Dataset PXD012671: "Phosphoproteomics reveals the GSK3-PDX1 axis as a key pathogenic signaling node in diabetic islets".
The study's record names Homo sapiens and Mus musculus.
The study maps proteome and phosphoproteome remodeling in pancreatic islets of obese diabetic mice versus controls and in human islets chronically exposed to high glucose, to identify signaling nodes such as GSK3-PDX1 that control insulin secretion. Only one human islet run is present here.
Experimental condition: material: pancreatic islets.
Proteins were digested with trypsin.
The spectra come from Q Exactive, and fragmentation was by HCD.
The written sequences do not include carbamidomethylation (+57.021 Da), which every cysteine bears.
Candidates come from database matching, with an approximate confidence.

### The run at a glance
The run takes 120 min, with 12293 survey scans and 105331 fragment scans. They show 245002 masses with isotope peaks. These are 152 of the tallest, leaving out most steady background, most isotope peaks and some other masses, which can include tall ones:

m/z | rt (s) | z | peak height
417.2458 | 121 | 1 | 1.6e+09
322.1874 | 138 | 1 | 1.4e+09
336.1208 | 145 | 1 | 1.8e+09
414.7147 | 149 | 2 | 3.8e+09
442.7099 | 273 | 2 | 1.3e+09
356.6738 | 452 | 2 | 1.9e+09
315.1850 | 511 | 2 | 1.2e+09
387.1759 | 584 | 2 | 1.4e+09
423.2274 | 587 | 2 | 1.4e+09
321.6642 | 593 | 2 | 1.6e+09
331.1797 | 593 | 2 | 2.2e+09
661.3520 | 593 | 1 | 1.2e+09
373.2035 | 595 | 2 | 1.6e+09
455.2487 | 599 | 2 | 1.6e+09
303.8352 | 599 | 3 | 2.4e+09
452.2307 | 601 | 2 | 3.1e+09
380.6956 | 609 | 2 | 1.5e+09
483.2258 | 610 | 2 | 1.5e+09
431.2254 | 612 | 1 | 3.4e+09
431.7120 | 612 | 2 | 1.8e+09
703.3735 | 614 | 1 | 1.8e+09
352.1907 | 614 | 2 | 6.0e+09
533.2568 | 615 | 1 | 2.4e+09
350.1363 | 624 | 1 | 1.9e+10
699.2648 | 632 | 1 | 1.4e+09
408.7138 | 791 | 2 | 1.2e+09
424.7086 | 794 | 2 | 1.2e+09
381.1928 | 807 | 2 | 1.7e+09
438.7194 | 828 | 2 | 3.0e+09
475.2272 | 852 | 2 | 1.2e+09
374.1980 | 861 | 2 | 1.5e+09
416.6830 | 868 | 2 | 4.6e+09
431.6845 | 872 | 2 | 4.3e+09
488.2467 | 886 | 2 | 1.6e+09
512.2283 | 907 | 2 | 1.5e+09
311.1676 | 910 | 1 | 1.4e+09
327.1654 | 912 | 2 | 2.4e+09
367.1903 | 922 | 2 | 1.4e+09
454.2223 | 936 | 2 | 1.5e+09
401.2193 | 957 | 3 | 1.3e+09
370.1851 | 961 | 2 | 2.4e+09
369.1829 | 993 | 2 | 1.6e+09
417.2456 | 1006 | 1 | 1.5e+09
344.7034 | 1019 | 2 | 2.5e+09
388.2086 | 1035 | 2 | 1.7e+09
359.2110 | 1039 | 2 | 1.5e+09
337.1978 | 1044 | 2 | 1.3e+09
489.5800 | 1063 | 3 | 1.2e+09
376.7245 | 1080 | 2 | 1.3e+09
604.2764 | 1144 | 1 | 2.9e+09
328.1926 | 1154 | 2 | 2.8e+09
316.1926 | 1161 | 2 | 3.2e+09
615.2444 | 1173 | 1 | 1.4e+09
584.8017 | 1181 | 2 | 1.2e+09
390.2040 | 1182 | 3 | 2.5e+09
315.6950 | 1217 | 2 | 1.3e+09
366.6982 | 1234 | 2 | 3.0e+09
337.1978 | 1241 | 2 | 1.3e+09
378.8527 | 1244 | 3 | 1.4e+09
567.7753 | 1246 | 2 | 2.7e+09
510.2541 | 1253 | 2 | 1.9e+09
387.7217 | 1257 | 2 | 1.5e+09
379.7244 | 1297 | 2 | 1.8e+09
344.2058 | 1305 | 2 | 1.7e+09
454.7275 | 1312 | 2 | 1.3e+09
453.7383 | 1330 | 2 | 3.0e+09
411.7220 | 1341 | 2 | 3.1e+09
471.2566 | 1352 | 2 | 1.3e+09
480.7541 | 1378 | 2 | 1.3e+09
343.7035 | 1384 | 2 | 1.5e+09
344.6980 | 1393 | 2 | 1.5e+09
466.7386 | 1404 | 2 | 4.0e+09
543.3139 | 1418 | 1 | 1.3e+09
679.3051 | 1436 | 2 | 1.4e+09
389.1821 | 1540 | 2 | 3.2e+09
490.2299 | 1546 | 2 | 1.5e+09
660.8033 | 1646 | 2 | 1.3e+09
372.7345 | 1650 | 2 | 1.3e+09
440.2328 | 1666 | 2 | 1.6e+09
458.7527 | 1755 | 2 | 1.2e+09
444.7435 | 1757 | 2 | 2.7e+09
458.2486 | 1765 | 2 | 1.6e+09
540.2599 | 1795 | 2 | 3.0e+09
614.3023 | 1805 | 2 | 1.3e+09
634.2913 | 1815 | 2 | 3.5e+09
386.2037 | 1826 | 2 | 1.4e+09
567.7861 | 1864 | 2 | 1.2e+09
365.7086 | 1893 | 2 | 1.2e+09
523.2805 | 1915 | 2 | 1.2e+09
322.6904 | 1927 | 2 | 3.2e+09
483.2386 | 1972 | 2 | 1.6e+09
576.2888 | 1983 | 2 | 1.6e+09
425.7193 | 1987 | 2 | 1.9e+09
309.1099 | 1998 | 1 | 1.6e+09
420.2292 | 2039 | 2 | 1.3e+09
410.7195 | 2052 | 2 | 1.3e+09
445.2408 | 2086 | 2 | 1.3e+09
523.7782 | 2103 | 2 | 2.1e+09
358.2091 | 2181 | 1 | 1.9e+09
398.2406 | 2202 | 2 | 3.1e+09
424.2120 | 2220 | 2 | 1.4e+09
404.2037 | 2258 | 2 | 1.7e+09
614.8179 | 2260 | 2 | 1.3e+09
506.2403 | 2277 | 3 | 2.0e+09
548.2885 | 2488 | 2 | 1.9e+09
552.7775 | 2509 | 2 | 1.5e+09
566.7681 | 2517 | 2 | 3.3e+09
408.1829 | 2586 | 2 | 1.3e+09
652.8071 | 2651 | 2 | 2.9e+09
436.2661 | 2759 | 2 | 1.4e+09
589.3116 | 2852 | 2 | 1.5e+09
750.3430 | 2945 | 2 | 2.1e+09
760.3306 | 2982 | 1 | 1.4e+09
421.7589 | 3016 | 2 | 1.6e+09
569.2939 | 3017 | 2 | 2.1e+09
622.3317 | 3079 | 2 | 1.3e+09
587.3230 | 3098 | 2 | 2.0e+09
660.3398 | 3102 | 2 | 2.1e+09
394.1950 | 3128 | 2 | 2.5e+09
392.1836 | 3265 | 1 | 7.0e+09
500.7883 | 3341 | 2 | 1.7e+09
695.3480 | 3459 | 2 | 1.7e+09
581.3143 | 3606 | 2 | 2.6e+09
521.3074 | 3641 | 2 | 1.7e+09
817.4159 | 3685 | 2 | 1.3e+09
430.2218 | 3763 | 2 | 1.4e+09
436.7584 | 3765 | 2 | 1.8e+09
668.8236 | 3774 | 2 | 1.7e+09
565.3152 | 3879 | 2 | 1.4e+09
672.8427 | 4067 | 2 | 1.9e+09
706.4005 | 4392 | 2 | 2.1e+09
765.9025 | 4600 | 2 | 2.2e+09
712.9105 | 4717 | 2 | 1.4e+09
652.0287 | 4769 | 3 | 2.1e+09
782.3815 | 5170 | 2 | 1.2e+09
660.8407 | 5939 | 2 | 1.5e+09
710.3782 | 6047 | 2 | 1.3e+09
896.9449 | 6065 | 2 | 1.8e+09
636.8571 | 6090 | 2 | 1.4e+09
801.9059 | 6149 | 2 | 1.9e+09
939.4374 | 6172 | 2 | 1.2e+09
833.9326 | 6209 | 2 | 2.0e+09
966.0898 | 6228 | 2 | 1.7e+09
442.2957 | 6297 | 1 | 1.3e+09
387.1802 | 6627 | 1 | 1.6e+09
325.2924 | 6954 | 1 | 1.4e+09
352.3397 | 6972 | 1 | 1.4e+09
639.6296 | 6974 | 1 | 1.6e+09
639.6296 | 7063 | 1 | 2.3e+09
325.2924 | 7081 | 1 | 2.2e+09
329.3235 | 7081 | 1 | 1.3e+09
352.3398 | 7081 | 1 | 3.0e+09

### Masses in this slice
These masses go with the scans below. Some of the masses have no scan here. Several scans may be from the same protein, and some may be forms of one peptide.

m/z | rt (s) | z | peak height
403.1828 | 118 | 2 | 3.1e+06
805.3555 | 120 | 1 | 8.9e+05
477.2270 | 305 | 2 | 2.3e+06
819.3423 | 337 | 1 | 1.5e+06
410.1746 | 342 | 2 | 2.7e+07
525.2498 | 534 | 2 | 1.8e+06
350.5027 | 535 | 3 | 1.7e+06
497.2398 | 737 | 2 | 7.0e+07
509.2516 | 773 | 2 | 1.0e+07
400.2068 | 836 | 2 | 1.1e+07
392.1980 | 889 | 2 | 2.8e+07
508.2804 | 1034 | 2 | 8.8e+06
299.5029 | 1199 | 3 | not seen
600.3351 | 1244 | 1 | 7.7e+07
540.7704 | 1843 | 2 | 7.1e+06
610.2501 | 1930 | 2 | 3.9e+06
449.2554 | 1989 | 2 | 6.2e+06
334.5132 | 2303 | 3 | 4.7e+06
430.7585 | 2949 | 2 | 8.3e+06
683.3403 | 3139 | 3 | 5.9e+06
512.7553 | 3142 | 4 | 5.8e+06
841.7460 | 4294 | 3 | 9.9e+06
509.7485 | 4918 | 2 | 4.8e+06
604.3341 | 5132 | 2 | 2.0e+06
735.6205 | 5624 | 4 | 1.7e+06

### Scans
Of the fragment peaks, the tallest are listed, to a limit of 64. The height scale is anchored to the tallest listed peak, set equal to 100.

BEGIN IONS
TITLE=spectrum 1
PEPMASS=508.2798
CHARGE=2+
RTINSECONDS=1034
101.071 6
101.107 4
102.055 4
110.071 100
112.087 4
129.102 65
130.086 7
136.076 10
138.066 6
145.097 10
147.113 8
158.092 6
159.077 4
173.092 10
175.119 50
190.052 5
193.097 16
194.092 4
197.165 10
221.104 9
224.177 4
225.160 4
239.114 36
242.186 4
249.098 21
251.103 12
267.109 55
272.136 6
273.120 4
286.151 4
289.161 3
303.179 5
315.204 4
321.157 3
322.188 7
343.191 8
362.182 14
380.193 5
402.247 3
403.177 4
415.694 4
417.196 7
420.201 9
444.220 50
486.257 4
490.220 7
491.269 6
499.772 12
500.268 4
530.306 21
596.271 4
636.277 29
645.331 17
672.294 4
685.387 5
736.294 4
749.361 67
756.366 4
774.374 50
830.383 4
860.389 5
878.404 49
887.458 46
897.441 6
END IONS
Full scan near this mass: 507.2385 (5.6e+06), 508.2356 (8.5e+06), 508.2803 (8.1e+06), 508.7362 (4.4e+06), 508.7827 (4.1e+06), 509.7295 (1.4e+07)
Potential peptides:
1) KLEDQVQR | confident, 99%
From: Motile sperm domain-containing protein 2 (MOSPD2, Q8NHP6)
Labelled peaks: y6 at 774.374; y1 at 175.119; y7 at 887.458; y4 at 530.306; y5 at 645.331; p-NH3^2+ at 499.772; y1-NH3 at 158.092; immonium Q at 101.071; y2 at 303.179; a1 at 101.107; b2 at 242.186; y2-NH3 at 286.151; b4 at 486.257; immonium R-NH3 at 112.087; b2-H2O at 224.177; immonium E at 102.055; b2-NH3 at 225.160; y6-H2O at 756.366; y3 at 402.247

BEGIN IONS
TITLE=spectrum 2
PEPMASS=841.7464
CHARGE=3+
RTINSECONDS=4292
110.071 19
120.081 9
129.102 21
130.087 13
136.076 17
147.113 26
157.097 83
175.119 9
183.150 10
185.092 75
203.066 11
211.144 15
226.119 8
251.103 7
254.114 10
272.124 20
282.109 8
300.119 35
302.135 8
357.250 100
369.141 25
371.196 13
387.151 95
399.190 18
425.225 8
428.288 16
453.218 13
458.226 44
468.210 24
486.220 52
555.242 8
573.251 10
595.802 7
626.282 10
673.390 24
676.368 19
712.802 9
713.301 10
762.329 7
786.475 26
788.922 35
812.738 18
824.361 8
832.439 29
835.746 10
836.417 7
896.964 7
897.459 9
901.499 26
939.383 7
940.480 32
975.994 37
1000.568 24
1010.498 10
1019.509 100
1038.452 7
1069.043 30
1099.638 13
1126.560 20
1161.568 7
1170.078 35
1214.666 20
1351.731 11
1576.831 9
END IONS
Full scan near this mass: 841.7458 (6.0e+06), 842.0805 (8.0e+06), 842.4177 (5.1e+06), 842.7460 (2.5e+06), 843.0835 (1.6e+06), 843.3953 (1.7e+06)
Potential peptides:
1) SPSDVSASESPQHDVVDLGSTAPLK | confident, 99%
From: Transmembrane protein 102 (TMEM102, Q8N9M5)
Labelled peaks: y3 at 357.250; y20^2+ at 1019.509; b4 at 387.151; a2 at 157.097; b2 at 185.092; b5 at 486.220; a5 at 458.226; y19^2+ at 975.994; internal PSD at 300.119; y15^2+ at 788.922; y23^2+ at 1170.078; y18^2+ at 940.480; y21^2+ at 1069.043; y16^2+ at 832.439; y1 at 147.113; y8 at 786.475; y9 at 901.499; b4-H2O at 369.141; y7 at 673.390; y10 at 1000.568; b5-H2O at 468.210; y1-H2O at 129.102; b3 at 272.124; y22^2+ at 1126.560; y12 at 1214.666; y13^2+ at 676.368; immonium H at 110.071; internal PSDV at 399.190; y24^3+ at 812.738; y4 at 428.288; internal PL at 211.144; y1-NH3 at 130.087; y11 at 1099.638; y13 at 1351.731; internal SD at 203.066; b3-H2O at 254.114; p-H2O^3+ at 835.746; y20-H2O^2+ at 1010.498; b7-H2O at 626.282; b6 at 573.251; internal PL-CO at 183.150; b14^2+ isotope at 713.301; b14^2+ at 712.802; y17^2+ isotope at 897.459; y15 at 1576.831; internal PSD-H2O at 282.109; internal SDV at 302.135; internal PQ at 226.119; b6-H2O at 555.242; y17^2+ at 896.964; b15^2+ at 762.329; y23-NH3^2+ at 1161.568

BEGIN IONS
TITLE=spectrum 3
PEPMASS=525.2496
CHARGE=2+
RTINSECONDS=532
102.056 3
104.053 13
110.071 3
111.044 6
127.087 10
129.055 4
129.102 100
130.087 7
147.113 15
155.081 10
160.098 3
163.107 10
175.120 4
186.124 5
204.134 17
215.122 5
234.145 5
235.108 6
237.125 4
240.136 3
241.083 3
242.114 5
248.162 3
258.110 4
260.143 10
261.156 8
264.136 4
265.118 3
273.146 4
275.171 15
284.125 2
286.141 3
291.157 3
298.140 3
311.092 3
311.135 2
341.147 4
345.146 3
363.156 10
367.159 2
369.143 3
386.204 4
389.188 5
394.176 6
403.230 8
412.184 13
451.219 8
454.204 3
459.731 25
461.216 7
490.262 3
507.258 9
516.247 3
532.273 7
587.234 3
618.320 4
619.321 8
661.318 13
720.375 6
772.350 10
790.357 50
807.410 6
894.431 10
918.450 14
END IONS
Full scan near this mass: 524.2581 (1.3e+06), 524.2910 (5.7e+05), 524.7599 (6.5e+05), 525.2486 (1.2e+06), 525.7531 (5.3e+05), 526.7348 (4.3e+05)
Potential peptides:
1) MKEEEQAGK | confident, 99%
From: RWD domain-containing protein 1 (RWDD1, Q9H446)
Labelled peaks: y1-H2O at 129.102; y7 at 790.357; y8^2+ at 459.731; y2 at 204.134; y1 at 147.113; y3 at 275.171; y8 at 918.450; immonium M at 104.053; y6 at 661.318; y7-H2O at 772.350; b2 at 260.143; y4 at 403.230; y8-NH3^2+ at 451.219; y1-NH3 at 130.087; y5 at 532.273; y2-H2O at 186.124; b3 at 389.188; y4-NH3 at 386.204; internal EQ at 258.110; p-H2O^2+ at 516.247; immonium E at 102.056

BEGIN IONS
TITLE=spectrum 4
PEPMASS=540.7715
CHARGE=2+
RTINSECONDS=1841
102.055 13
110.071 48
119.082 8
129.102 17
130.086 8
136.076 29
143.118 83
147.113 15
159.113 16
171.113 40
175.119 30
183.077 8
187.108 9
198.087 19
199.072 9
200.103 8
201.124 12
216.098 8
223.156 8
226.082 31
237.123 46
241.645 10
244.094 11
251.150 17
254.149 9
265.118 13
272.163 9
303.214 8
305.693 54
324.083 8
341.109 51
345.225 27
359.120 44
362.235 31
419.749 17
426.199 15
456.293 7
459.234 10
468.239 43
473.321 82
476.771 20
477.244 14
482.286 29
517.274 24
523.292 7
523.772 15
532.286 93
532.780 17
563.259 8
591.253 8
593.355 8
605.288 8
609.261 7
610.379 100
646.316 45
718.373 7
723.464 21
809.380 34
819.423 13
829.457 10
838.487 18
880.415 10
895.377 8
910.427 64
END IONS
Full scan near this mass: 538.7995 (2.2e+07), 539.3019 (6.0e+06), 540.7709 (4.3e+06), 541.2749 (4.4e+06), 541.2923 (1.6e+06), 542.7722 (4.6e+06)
Potential peptides:
1) GITGFEDSVR | tentative, 55%
2) none of these | tentative, 45%
From: Eukaryotic translation initiation factor 3 subunit K (EIF3K, Q9UBQ5), if the peptide is right
Labelled peaks: a2 at 143.118; y8 at 910.427; b2 at 171.113; y7 at 809.380; y1 at 175.119; immonium E at 102.055; b3 at 272.163; b3-H2O at 254.149; b6 at 605.288

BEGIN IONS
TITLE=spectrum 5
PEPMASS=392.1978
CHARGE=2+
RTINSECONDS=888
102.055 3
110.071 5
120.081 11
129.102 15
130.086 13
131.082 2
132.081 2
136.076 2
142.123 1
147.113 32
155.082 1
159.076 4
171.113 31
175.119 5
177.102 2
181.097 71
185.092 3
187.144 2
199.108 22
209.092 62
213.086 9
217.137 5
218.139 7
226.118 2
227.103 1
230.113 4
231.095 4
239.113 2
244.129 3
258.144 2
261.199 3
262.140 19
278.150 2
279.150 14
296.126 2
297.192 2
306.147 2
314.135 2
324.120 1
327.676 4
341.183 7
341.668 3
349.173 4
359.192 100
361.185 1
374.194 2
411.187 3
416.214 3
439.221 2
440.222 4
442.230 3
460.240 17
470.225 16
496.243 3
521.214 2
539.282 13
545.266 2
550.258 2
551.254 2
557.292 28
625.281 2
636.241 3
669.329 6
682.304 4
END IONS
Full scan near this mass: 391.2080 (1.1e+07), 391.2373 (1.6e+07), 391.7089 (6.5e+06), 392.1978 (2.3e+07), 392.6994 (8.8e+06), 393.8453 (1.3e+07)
Potential peptides:
1) EPPTPDK | confident, 99%
From: Protein ERGIC-53 (LMAN1, P49257)
Labelled peaks: y3 at 359.192; b2-H2O at 209.092; y1 at 147.113; y5 at 557.292; a2 at 199.108; y2 at 262.140; y4 at 460.240; y1-H2O at 129.102; y5^2+ at 279.150; y5-H2O at 539.282; y1-NH3 at 130.086; internal PD at 213.086; y3-H2O at 341.183; y6^2+ at 327.676; y2-H2O at 244.129; y4-H2O at 442.230; a1 at 102.055; internal PTPD at 411.187; internal PD-CO at 185.092; internal TPD at 314.135; b3-H2O at 306.147; internal TPD-H2O at 296.126; b2 at 227.103

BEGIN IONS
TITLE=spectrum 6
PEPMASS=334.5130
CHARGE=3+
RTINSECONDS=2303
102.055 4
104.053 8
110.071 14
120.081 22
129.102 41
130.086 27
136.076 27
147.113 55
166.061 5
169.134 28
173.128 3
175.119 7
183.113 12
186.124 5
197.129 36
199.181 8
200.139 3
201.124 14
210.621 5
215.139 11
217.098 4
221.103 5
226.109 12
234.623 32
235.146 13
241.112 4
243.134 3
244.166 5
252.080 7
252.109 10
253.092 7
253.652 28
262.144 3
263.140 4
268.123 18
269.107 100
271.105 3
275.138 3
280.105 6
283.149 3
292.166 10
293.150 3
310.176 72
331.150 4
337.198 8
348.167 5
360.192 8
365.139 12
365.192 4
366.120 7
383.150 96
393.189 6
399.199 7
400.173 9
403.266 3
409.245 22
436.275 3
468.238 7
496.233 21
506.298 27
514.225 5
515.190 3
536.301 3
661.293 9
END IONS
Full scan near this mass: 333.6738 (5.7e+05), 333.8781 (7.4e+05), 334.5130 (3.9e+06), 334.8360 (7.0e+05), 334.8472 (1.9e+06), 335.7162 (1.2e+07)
Potential peptides:
1) MHNIPVYK | confident, 99%
From: Large ribosomal subunit protein mL49 (MRPL49, Q13405)
Labelled peaks: b2 at 269.107; b3 at 383.150; y2 at 310.176; y1 at 147.113; y1-H2O at 129.102; internal PV at 197.129; internal PV-CO at 169.134; y4^2+ at 253.652; immonium Y at 136.076; y1-NH3 at 130.086; y4 at 506.298; y3 at 409.245; b4 at 496.233; immonium H at 110.071; internal VY-CO at 235.146; b3-H2O at 365.139; internal HN at 252.109; y2-H2O at 292.166; immonium M at 104.053; internal PVY at 360.192; a4 at 468.238; b3-NH3 at 366.120; a2 at 241.112; internal HNI at 365.192; internal VY at 263.140; y2-NH3 at 293.150

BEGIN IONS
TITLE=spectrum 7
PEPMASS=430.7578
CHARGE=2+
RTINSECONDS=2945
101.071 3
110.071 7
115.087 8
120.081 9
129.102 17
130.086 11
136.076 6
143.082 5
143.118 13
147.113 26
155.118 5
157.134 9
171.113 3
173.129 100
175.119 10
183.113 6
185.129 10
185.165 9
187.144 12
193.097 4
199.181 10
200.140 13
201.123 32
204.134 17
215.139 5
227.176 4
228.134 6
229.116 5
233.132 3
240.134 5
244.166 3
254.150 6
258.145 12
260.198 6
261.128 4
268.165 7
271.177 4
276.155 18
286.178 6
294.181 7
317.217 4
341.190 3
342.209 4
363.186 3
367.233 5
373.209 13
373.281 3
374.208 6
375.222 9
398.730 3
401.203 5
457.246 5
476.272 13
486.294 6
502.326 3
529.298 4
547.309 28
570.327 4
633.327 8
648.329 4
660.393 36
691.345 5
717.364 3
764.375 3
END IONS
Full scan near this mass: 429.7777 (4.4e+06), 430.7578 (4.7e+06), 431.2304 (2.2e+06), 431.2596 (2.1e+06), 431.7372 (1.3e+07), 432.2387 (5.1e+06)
Potential peptides:
1) SLIATVEK | confident, 99%
From: Cullin-4B (CUL4B, Q13620)
Labelled peaks: a2 at 173.129; y6 at 660.393; b2 at 201.123; y5 at 547.309; y1 at 147.113; y2 at 276.155; y1-H2O at 129.102; y4 at 476.272; y2-H2O at 258.145; y1-NH3 at 130.086; internal LI-CO at 199.181; internal IA at 185.129; y3 at 375.222; internal IA-CO at 157.134; internal IAT-H2O at 268.165; internal IAT at 286.178; b2-H2O at 183.113; b5 at 486.294; internal VE at 229.116; internal ATVE at 401.203; b4-H2O at 367.233; y5-H2O at 529.298; internal LI at 227.176

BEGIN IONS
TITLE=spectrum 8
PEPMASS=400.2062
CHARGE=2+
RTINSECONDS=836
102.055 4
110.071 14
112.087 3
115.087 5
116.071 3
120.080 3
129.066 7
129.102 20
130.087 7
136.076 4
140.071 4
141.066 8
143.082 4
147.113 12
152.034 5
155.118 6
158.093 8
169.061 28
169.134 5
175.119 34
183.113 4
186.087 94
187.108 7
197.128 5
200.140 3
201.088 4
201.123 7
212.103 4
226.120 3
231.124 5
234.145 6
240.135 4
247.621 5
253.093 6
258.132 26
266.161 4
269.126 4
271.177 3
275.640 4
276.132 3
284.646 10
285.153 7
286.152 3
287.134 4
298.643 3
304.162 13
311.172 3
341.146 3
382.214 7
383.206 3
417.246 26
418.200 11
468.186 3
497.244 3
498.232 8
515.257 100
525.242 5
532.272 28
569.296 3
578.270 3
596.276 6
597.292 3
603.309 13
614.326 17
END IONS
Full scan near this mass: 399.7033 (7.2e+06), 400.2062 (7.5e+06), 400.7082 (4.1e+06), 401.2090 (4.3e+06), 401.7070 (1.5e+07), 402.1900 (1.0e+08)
Potential peptides:
1) GQVPGGER | leaning, 75%
2) none of these | doubtful, 25%
Labelled peaks: y5 at 515.257; b2 at 186.087; y1 at 175.119; b2-NH3 at 169.061; y5^2+ at 258.132; y6 at 614.326; y2 at 304.162; y4 at 418.200; y5-NH3 at 498.232; a2 at 158.093; b3 at 285.153; internal VP at 197.128; internal VP-CO at 169.134; y2-NH3 at 287.134; immonium E at 102.055; internal PGG at 212.103; internal PGGE at 341.146; internal VPGG at 311.172; y5-H2O at 497.244; y2-H2O at 286.152; immonium R-NH3 at 112.087

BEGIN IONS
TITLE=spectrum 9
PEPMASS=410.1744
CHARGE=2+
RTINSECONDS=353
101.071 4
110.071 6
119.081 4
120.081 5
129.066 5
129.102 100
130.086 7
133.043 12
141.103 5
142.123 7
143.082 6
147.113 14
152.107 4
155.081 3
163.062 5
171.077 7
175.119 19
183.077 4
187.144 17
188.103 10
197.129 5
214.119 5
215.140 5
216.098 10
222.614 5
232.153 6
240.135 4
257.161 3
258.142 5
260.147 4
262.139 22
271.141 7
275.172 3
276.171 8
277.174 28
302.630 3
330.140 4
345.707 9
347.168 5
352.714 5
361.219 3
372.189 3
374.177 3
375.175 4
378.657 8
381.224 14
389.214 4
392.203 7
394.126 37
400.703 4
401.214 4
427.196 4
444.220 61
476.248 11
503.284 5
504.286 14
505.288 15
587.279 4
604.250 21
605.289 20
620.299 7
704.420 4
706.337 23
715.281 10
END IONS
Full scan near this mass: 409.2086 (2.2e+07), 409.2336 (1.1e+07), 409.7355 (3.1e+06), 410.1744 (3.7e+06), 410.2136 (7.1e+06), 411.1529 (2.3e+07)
Potential peptides:
1) NTCPGDR | fairly confident, 95%
From: Serine hydroxymethyltransferase, mitochondrial (SHMT2, P34897) (or a close relative)
Labelled peaks: y4 at 444.220; y5 at 604.250; y1 at 175.119; immonium C(cam) at 133.043; b2 at 216.098; a2 at 188.103; y4^2+ at 222.614; y3 at 347.168; y4-NH3 at 427.196; y3-NH3 at 330.140; y5^2+ at 302.630

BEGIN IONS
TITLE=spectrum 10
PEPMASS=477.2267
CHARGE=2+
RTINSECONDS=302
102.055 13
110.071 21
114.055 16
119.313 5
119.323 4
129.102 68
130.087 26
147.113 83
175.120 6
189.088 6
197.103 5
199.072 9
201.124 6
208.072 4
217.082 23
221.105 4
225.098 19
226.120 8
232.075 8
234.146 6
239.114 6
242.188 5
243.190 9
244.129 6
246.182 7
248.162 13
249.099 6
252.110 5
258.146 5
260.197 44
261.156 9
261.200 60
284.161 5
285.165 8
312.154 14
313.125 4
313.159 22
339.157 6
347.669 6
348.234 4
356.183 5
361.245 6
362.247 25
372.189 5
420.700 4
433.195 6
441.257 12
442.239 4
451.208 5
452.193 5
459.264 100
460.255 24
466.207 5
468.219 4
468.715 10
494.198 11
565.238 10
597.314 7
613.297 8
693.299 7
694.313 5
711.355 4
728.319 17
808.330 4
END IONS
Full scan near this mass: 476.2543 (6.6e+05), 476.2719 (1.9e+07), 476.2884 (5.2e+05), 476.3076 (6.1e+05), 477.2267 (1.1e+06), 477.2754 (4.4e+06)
Potential peptides:
1) [Acetyl]-AENHAQNK | confident, 99%
From: Motile sperm domain-containing protein 2 (MOSPD2, Q8NHP6)
Labelled peaks: y1 at 147.113; y1-H2O at 129.102; y1-NH3 at 130.087; y4 at 460.255; immonium H at 110.071; b1 at 114.055; immonium E at 102.055; b4 at 494.198; p-NH3^2+ at 468.715; b5 at 565.238; y2 at 261.156; y5 at 597.314; b6 at 693.299; y6-NH3^2+ at 347.669; y2-NH3 at 244.129; y3-NH3 at 372.189; a4 at 466.207; internal ENHA at 452.193; y6^2+ at 356.183; internal NHAQ at 451.208; y6 at 711.355; y7^2+ at 420.700; y4-H2O at 442.239; p-H2O^2+ at 468.219

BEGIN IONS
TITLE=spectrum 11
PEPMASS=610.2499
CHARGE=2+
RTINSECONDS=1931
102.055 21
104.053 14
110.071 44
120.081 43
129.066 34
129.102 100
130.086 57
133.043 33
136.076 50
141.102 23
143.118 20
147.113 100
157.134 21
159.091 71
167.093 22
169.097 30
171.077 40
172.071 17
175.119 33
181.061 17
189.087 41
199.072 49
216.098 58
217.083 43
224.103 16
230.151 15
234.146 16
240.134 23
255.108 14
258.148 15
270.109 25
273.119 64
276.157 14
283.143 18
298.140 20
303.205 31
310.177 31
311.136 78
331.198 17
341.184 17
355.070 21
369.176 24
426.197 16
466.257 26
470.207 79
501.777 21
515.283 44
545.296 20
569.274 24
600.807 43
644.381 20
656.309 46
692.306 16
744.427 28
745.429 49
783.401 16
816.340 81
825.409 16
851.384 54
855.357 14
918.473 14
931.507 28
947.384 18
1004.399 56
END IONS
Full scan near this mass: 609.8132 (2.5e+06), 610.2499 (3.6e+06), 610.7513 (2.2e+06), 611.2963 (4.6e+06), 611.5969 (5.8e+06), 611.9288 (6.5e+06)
Potential peptides:
1) TNGMCSVCYK | confident, 99%
From: AN1-type zinc finger protein 5 (ZFAND5, O76080) (or a close relative)
Labelled peaks: y1 at 147.113; y1-H2O at 129.102; y6 at 816.340; y3 at 470.207; b3 at 273.119; b2 at 216.098; y1-NH3 at 130.086; y8 at 1004.399; immonium Y at 136.076; b2-NH3 at 199.072; y5 at 656.309; immonium C(cam) at 133.043; y2 at 310.177; y4 at 569.274; y7 at 947.384; b3-H2O at 255.108; immonium M at 104.053

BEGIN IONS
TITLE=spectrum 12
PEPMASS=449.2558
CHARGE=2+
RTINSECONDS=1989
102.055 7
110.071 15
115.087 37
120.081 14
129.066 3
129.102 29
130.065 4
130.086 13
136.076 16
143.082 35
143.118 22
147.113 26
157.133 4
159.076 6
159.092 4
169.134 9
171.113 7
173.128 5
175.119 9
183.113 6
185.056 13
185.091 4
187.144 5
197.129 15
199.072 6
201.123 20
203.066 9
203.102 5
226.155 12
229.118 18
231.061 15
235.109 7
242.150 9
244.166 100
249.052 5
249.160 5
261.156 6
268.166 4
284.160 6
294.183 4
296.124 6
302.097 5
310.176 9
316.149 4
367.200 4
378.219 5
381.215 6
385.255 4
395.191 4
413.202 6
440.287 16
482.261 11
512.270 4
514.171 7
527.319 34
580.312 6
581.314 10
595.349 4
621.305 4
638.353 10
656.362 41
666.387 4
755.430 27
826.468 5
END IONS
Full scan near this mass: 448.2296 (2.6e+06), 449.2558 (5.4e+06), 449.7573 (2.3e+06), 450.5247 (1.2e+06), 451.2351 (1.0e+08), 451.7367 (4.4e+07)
Potential peptides:
1) AAVESPVPK | confident, 99%
From: Transmembrane protein 102 (TMEM102, Q8N9M5)
Labelled peaks: y2 at 244.166; y6 at 656.362; a2 at 115.087; b2 at 143.082; y5 at 527.319; y1-H2O at 129.102; y7 at 755.430; y1 at 147.113; internal AV-CO at 143.118; internal VE-CO at 201.123; internal VE at 229.118; y4 at 440.287; internal PV at 197.129; y1-NH3 at 130.086; y2-H2O at 226.155; y6-H2O at 638.353; b3 at 242.150; internal PV-CO at 169.134; internal AV at 171.113; immonium E at 102.055; internal VESP at 413.202; internal SPV at 284.160; internal SPVP at 381.215; y8 at 826.468; y7^2+ at 378.219; internal VES at 316.149; internal SP at 185.091; internal PVP at 294.183

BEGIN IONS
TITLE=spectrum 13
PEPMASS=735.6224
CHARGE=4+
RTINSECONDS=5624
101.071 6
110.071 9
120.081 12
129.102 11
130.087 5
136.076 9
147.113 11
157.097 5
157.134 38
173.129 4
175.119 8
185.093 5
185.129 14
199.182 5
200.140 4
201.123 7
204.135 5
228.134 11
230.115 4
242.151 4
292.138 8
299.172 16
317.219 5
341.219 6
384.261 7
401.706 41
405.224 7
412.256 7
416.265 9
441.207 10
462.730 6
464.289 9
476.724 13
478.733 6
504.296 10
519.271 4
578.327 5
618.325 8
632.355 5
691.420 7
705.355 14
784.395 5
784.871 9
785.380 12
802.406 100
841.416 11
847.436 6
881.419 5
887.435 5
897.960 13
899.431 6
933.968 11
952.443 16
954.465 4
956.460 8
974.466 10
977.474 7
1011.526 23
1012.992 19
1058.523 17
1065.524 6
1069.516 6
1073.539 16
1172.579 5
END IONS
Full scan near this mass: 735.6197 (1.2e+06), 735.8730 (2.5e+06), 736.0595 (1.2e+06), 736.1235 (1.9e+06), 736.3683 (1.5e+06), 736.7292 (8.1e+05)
Potential peptides:
1) GPHLVQSD[Dehydrated]GTVPFWAHAGNAIPSSDQIR | doubtful, 25%
2) GPHLVQSDGT[Dehydrated]VPFWAHAGNAIPSSDQIR | doubtful, 5%
3) GPHLVQS[Dehydrated]DGTVPFWAHAGNAIPSSDQIR | doubtful, 5%
4) none of these | leaning, 65%
The doubt is over which residue is modified.
From: Protein ERGIC-53 (LMAN1, P49257), if the peptide is right
Labelled peaks (best match): y7 at 802.406; y7^2+ at 401.706; internal AI-CO at 157.134; b20^2+ at 1012.992; internal NAI at 299.172; b11 at 1073.539; y6 at 705.355; internal AI at 185.129; y7-NH3 at 785.380; immonium F at 120.081; y17^2+ at 933.968; internal VQ at 228.134; b5 at 504.296; b10 at 974.466; y3 at 416.265; immonium H at 110.071; y1 at 175.119; y5 at 618.325; b10-H2O at 956.460; b3 at 292.138; internal TV at 201.123; b4 at 405.224; b19^2+ at 977.474; internal LVQ at 341.219; b10-H2O^2+ at 478.733; immonium Q at 101.071; internal PS at 185.093; y7-H2O at 784.395; internal PS-CO at 157.097; b6 at 632.355; internal QI at 242.151; internal VQ-CO at 200.140; internal TV-CO at 173.129

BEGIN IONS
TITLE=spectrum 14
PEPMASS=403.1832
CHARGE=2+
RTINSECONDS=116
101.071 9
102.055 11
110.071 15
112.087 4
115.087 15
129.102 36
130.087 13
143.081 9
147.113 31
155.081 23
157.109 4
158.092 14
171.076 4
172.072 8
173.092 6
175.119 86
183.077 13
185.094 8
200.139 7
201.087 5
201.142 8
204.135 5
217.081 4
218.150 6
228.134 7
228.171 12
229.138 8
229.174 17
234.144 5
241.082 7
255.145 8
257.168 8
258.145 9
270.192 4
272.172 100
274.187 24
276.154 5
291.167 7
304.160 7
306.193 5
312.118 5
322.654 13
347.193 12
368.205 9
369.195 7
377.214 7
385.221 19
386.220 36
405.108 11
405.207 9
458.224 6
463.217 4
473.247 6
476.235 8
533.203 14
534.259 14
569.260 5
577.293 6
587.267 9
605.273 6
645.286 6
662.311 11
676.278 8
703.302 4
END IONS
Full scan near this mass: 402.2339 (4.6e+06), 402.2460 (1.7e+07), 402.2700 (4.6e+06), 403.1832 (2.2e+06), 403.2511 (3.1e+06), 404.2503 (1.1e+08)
Potential peptides:
1) EAEEAEK | confident, 99%
From: RWD domain-containing protein 1 (RWDD1, Q9H446) (or a close relative)
Labelled peaks: y1-H2O at 129.102; y1 at 147.113; b2-H2O at 183.077; y1-NH3 at 130.087; y3 at 347.193; a1 at 102.055; y2-H2O at 258.145; y5-H2O at 587.267; y4 at 476.235; a2 at 173.092; y5 at 605.273; y4-H2O at 458.224; b3-H2O at 312.118; b2 at 201.087; y2 at 276.154

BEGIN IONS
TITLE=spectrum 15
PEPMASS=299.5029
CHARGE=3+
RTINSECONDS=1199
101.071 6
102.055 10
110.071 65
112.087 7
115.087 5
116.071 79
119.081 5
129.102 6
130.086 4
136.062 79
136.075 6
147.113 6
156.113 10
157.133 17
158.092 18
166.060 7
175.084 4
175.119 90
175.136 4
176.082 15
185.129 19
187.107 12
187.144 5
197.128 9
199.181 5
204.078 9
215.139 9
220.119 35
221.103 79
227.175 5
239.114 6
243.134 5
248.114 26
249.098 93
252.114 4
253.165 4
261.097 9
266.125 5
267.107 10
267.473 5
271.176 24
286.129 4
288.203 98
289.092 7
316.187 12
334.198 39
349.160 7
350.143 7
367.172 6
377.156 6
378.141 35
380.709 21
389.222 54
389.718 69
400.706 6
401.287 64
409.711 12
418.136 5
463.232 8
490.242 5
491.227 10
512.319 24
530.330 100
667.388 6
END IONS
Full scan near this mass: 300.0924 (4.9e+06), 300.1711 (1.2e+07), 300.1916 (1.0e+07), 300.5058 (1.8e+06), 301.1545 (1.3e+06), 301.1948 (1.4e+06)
Potential peptides:
1) TQHEILR | confident, 99%
From: Protein ERGIC-53 (LMAN1, P49257)
Labelled peaks: y4 at 530.330; y2 at 288.203; internal HE-H2O at 249.098; y1 at 175.119; y6-NH3^2+ at 389.718; immonium H at 110.071; y3 at 401.287; y6-H2O^2+ at 389.222; y5^2+ at 334.198; y2-NH3 at 271.176; y4-H2O at 512.319; y1-NH3 at 158.092; internal HE at 267.107; immonium E at 102.055; internal EI-CO at 215.139; b3-H2O at 349.160; b3-NH3 at 350.143; immonium R-NH3 at 112.087; y5 at 667.388; internal HE-CO at 239.114; b3 at 367.172; immonium Q at 101.071; internal QH at 266.125; internal IL-CO at 199.181; internal IL at 227.175; internal EI at 243.134; b3-H2O^2+ at 175.084

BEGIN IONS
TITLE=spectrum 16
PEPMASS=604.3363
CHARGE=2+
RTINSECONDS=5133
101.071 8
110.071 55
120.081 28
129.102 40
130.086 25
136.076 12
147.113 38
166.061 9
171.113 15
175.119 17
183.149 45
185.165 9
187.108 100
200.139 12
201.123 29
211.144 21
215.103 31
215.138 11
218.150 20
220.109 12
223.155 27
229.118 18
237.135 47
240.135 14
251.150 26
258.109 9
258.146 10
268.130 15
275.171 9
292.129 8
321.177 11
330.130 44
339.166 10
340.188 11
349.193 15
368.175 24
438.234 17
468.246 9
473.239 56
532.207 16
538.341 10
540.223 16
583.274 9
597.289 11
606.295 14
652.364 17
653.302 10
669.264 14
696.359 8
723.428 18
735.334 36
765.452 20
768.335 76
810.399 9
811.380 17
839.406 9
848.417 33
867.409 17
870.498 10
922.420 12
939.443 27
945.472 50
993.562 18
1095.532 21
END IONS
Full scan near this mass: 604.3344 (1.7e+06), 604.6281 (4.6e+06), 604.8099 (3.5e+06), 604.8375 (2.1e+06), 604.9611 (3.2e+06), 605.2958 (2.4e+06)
Potential peptides:
1) DVDIITLYQK | fairly confident, 90%
From: UDP-glucuronosyltransferase 1A6 (UGT1A6, P19224)
Labelled peaks: a2 at 187.108; b3 at 330.130; y1-H2O at 129.102; y1 at 147.113; b2 at 215.103; y1-NH3 at 130.086; y6 at 765.452; y8 at 993.562; y3 at 438.234; y5 at 652.364; immonium Y at 136.076; y2-NH3 at 258.146; y2 at 275.171; immonium Q at 101.071

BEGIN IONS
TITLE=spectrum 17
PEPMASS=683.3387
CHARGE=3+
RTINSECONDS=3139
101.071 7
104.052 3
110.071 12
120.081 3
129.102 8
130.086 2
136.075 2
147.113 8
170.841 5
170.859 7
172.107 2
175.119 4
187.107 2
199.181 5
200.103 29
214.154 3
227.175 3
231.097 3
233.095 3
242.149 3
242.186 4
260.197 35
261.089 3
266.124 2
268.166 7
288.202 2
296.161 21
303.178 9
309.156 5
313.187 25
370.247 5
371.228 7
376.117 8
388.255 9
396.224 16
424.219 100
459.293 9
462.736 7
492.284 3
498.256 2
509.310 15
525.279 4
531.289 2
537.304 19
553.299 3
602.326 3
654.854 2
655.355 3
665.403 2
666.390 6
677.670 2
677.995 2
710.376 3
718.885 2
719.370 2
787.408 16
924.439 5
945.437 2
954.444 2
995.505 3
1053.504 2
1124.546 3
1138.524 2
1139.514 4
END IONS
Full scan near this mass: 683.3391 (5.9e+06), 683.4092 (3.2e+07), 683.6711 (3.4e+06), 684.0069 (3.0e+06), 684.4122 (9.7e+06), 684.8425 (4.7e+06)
Potential peptides:
1) MEDVHQTLVAHGQALDAGR | confident, 99%
From: Breast cancer anti-estrogen resistance protein 1 (BCAR1, P56945)
Labelled peaks: y8 at 787.408; immonium H at 110.071; y3 at 303.178; b3 at 376.117; immonium Q at 101.071; y9^2+ at 462.736; y1 at 175.119; y14-NH3^2+ at 710.376; a2 at 233.095; y10 at 995.505; b2 at 261.089; b10 at 1124.546; immonium M at 104.052; y13^2+ isotope at 655.355; y6 at 602.326; y14^2+ at 718.885; y13^2+ at 654.854; y5 at 531.289; y10^2+ at 498.256; p-NH3^3+ at 677.670; b8 at 954.444; b9 at 1053.504

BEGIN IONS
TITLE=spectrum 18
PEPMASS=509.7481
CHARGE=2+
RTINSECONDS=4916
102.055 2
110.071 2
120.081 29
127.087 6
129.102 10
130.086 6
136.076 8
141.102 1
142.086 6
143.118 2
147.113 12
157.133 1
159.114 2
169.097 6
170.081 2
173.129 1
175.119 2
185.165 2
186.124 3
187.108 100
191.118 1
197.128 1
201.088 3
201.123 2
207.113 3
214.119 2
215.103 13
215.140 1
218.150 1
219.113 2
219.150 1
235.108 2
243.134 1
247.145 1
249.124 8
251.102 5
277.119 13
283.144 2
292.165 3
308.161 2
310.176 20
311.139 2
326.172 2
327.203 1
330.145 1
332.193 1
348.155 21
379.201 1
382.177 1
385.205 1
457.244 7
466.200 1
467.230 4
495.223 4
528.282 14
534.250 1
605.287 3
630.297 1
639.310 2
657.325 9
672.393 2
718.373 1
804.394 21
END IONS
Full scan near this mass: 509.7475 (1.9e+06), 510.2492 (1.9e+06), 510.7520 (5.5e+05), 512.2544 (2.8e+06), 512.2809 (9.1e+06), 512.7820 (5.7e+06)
Potential peptides:
1) DVFEAFYK | confident, 99%
From: Cullin-4B (CUL4B, Q13620) (or a close relative)
Labelled peaks: a2 at 187.108; immonium F at 120.081; internal FEA at 348.155; y6 at 804.394; y2 at 310.176; y4 at 528.282; b2 at 215.103; internal FE at 277.119; y1 at 147.113; y1-H2O at 129.102; y5 at 657.325; immonium Y at 136.076; internal FE-CO at 249.124; y3 at 457.244; y1-NH3 at 130.086; internal FEAF at 495.223; internal EA at 201.088; y2-H2O at 292.165; internal AF at 219.113; internal FY-CO at 283.144; y5-H2O at 639.310; internal FY at 311.139; immonium E at 102.055; internal FEA-H2O at 330.145; internal AF-CO at 191.118; internal VF-CO at 219.150; internal AFY at 382.177; internal VF at 247.145

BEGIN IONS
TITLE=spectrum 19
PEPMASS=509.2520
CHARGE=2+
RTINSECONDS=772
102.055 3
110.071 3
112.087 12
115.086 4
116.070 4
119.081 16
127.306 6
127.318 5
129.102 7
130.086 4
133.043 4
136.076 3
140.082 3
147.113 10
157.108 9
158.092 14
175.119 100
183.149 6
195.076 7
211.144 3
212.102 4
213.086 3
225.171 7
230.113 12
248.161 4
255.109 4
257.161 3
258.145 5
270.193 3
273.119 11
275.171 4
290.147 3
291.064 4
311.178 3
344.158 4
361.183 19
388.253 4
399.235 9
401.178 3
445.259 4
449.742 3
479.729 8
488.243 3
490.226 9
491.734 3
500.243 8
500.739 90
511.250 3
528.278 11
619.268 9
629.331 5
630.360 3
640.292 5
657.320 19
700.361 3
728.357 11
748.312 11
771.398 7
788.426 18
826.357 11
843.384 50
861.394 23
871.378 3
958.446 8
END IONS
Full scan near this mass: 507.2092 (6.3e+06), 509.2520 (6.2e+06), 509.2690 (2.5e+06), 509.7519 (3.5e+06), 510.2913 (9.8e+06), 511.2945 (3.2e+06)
Potential peptides:
1) RLEEEADR | confident, 99%
From: Cullin-4B (CUL4B, Q13620) (or a close relative)
Labelled peaks: y1 at 175.119; p-NH3^2+ at 500.739; b7 at 843.384; y7 at 861.394; b5 at 657.320; y3 at 361.183; y1-NH3 at 158.092; immonium R-NH3 at 112.087; b6 at 728.357; y6 at 748.312; y2-NH3 at 273.119; b4 at 528.278; b7-NH3 at 826.357; b3 at 399.235; y5 at 619.268; y4 at 490.226; y1-H2O at 157.108; p-H2O^2+ at 500.243; b5-NH3 at 640.292; y3-NH3 at 344.158; a6 at 700.361; y2 at 290.147; b2 at 270.193; immonium E at 102.055; b4-NH3 at 511.250

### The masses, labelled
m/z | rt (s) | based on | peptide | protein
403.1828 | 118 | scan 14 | EAEEAEK | RWDD1 (or a close relative)
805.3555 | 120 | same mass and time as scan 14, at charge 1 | EAEEAEK | RWDD1 (or a close relative)
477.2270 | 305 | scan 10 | [Acetyl]-AENHAQNK | MOSPD2
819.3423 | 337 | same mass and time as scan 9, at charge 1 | NTCPGDR | SHMT2 (or a close relative)
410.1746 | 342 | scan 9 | NTCPGDR | SHMT2 (or a close relative)
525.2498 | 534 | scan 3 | MKEEEQAGK | RWDD1
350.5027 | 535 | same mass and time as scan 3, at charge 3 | MKEEEQAGK | RWDD1
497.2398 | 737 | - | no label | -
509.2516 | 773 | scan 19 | RLEEEADR | CUL4B (or a close relative)
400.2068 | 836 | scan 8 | GQVPGGER (uncertain) | -
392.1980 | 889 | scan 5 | EPPTPDK | LMAN1
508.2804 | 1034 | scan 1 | KLEDQVQR | MOSPD2
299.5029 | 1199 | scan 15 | TQHEILR | LMAN1
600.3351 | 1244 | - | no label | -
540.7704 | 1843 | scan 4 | GITGFEDSVR (uncertain) | EIF3K, if the peptide is right
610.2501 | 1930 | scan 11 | TNGMCSVCYK | ZFAND5 (or a close relative)
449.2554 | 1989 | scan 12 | AAVESPVPK | TMEM102
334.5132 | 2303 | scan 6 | MHNIPVYK | MRPL49
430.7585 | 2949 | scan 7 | SLIATVEK | CUL4B
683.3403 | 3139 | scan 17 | MEDVHQTLVAHGQALDAGR | BCAR1
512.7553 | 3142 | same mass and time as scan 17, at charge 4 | MEDVHQTLVAHGQALDAGR | BCAR1
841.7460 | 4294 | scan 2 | SPSDVSASESPQHDVVDLGSTAPLK | TMEM102
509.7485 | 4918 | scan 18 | DVFEAFYK | CUL4B (or a close relative)
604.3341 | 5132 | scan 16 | DVDIITLYQK | UGT1A6
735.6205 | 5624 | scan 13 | GPHLVQSD[Dehydrated]GTVPFWAHAGNAIPSSDQIR (only a guess) | LMAN1, if the peptide is right

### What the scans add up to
- Scans 1 and 10: 2 peptides of Motile sperm domain-containing protein 2 (MOSPD2, Q8NHP6). These scans cover residues 2-9 and 483-490 of its 518 residues.
- Scans 2 and 12: 2 peptides of Transmembrane protein 102 (TMEM102, Q8N9M5). These scans cover residues 209-233 and 242-250 of its 508 residues.
- Scans 3 and 14: 2 peptides of RWD domain-containing protein 1 (RWDD1, Q9H446). These scans cover residues 132-138 and 170-178 of its 243 residues. 1 of the peptides could also come from a close relative.
- Scans 5 and 15: 2 peptides of Protein ERGIC-53 (LMAN1, P49257). These scans cover residues 273-279 and 395-401 of its 510 residues. Scan 13 may belong here too.
- Scans 7, 18 and 19: 3 peptides of Cullin-4B (CUL4B, Q13620). These scans cover residues 420-427, 439-446 and 601-608 of its 913 residues. 2 of the peptides could also come from a close relative.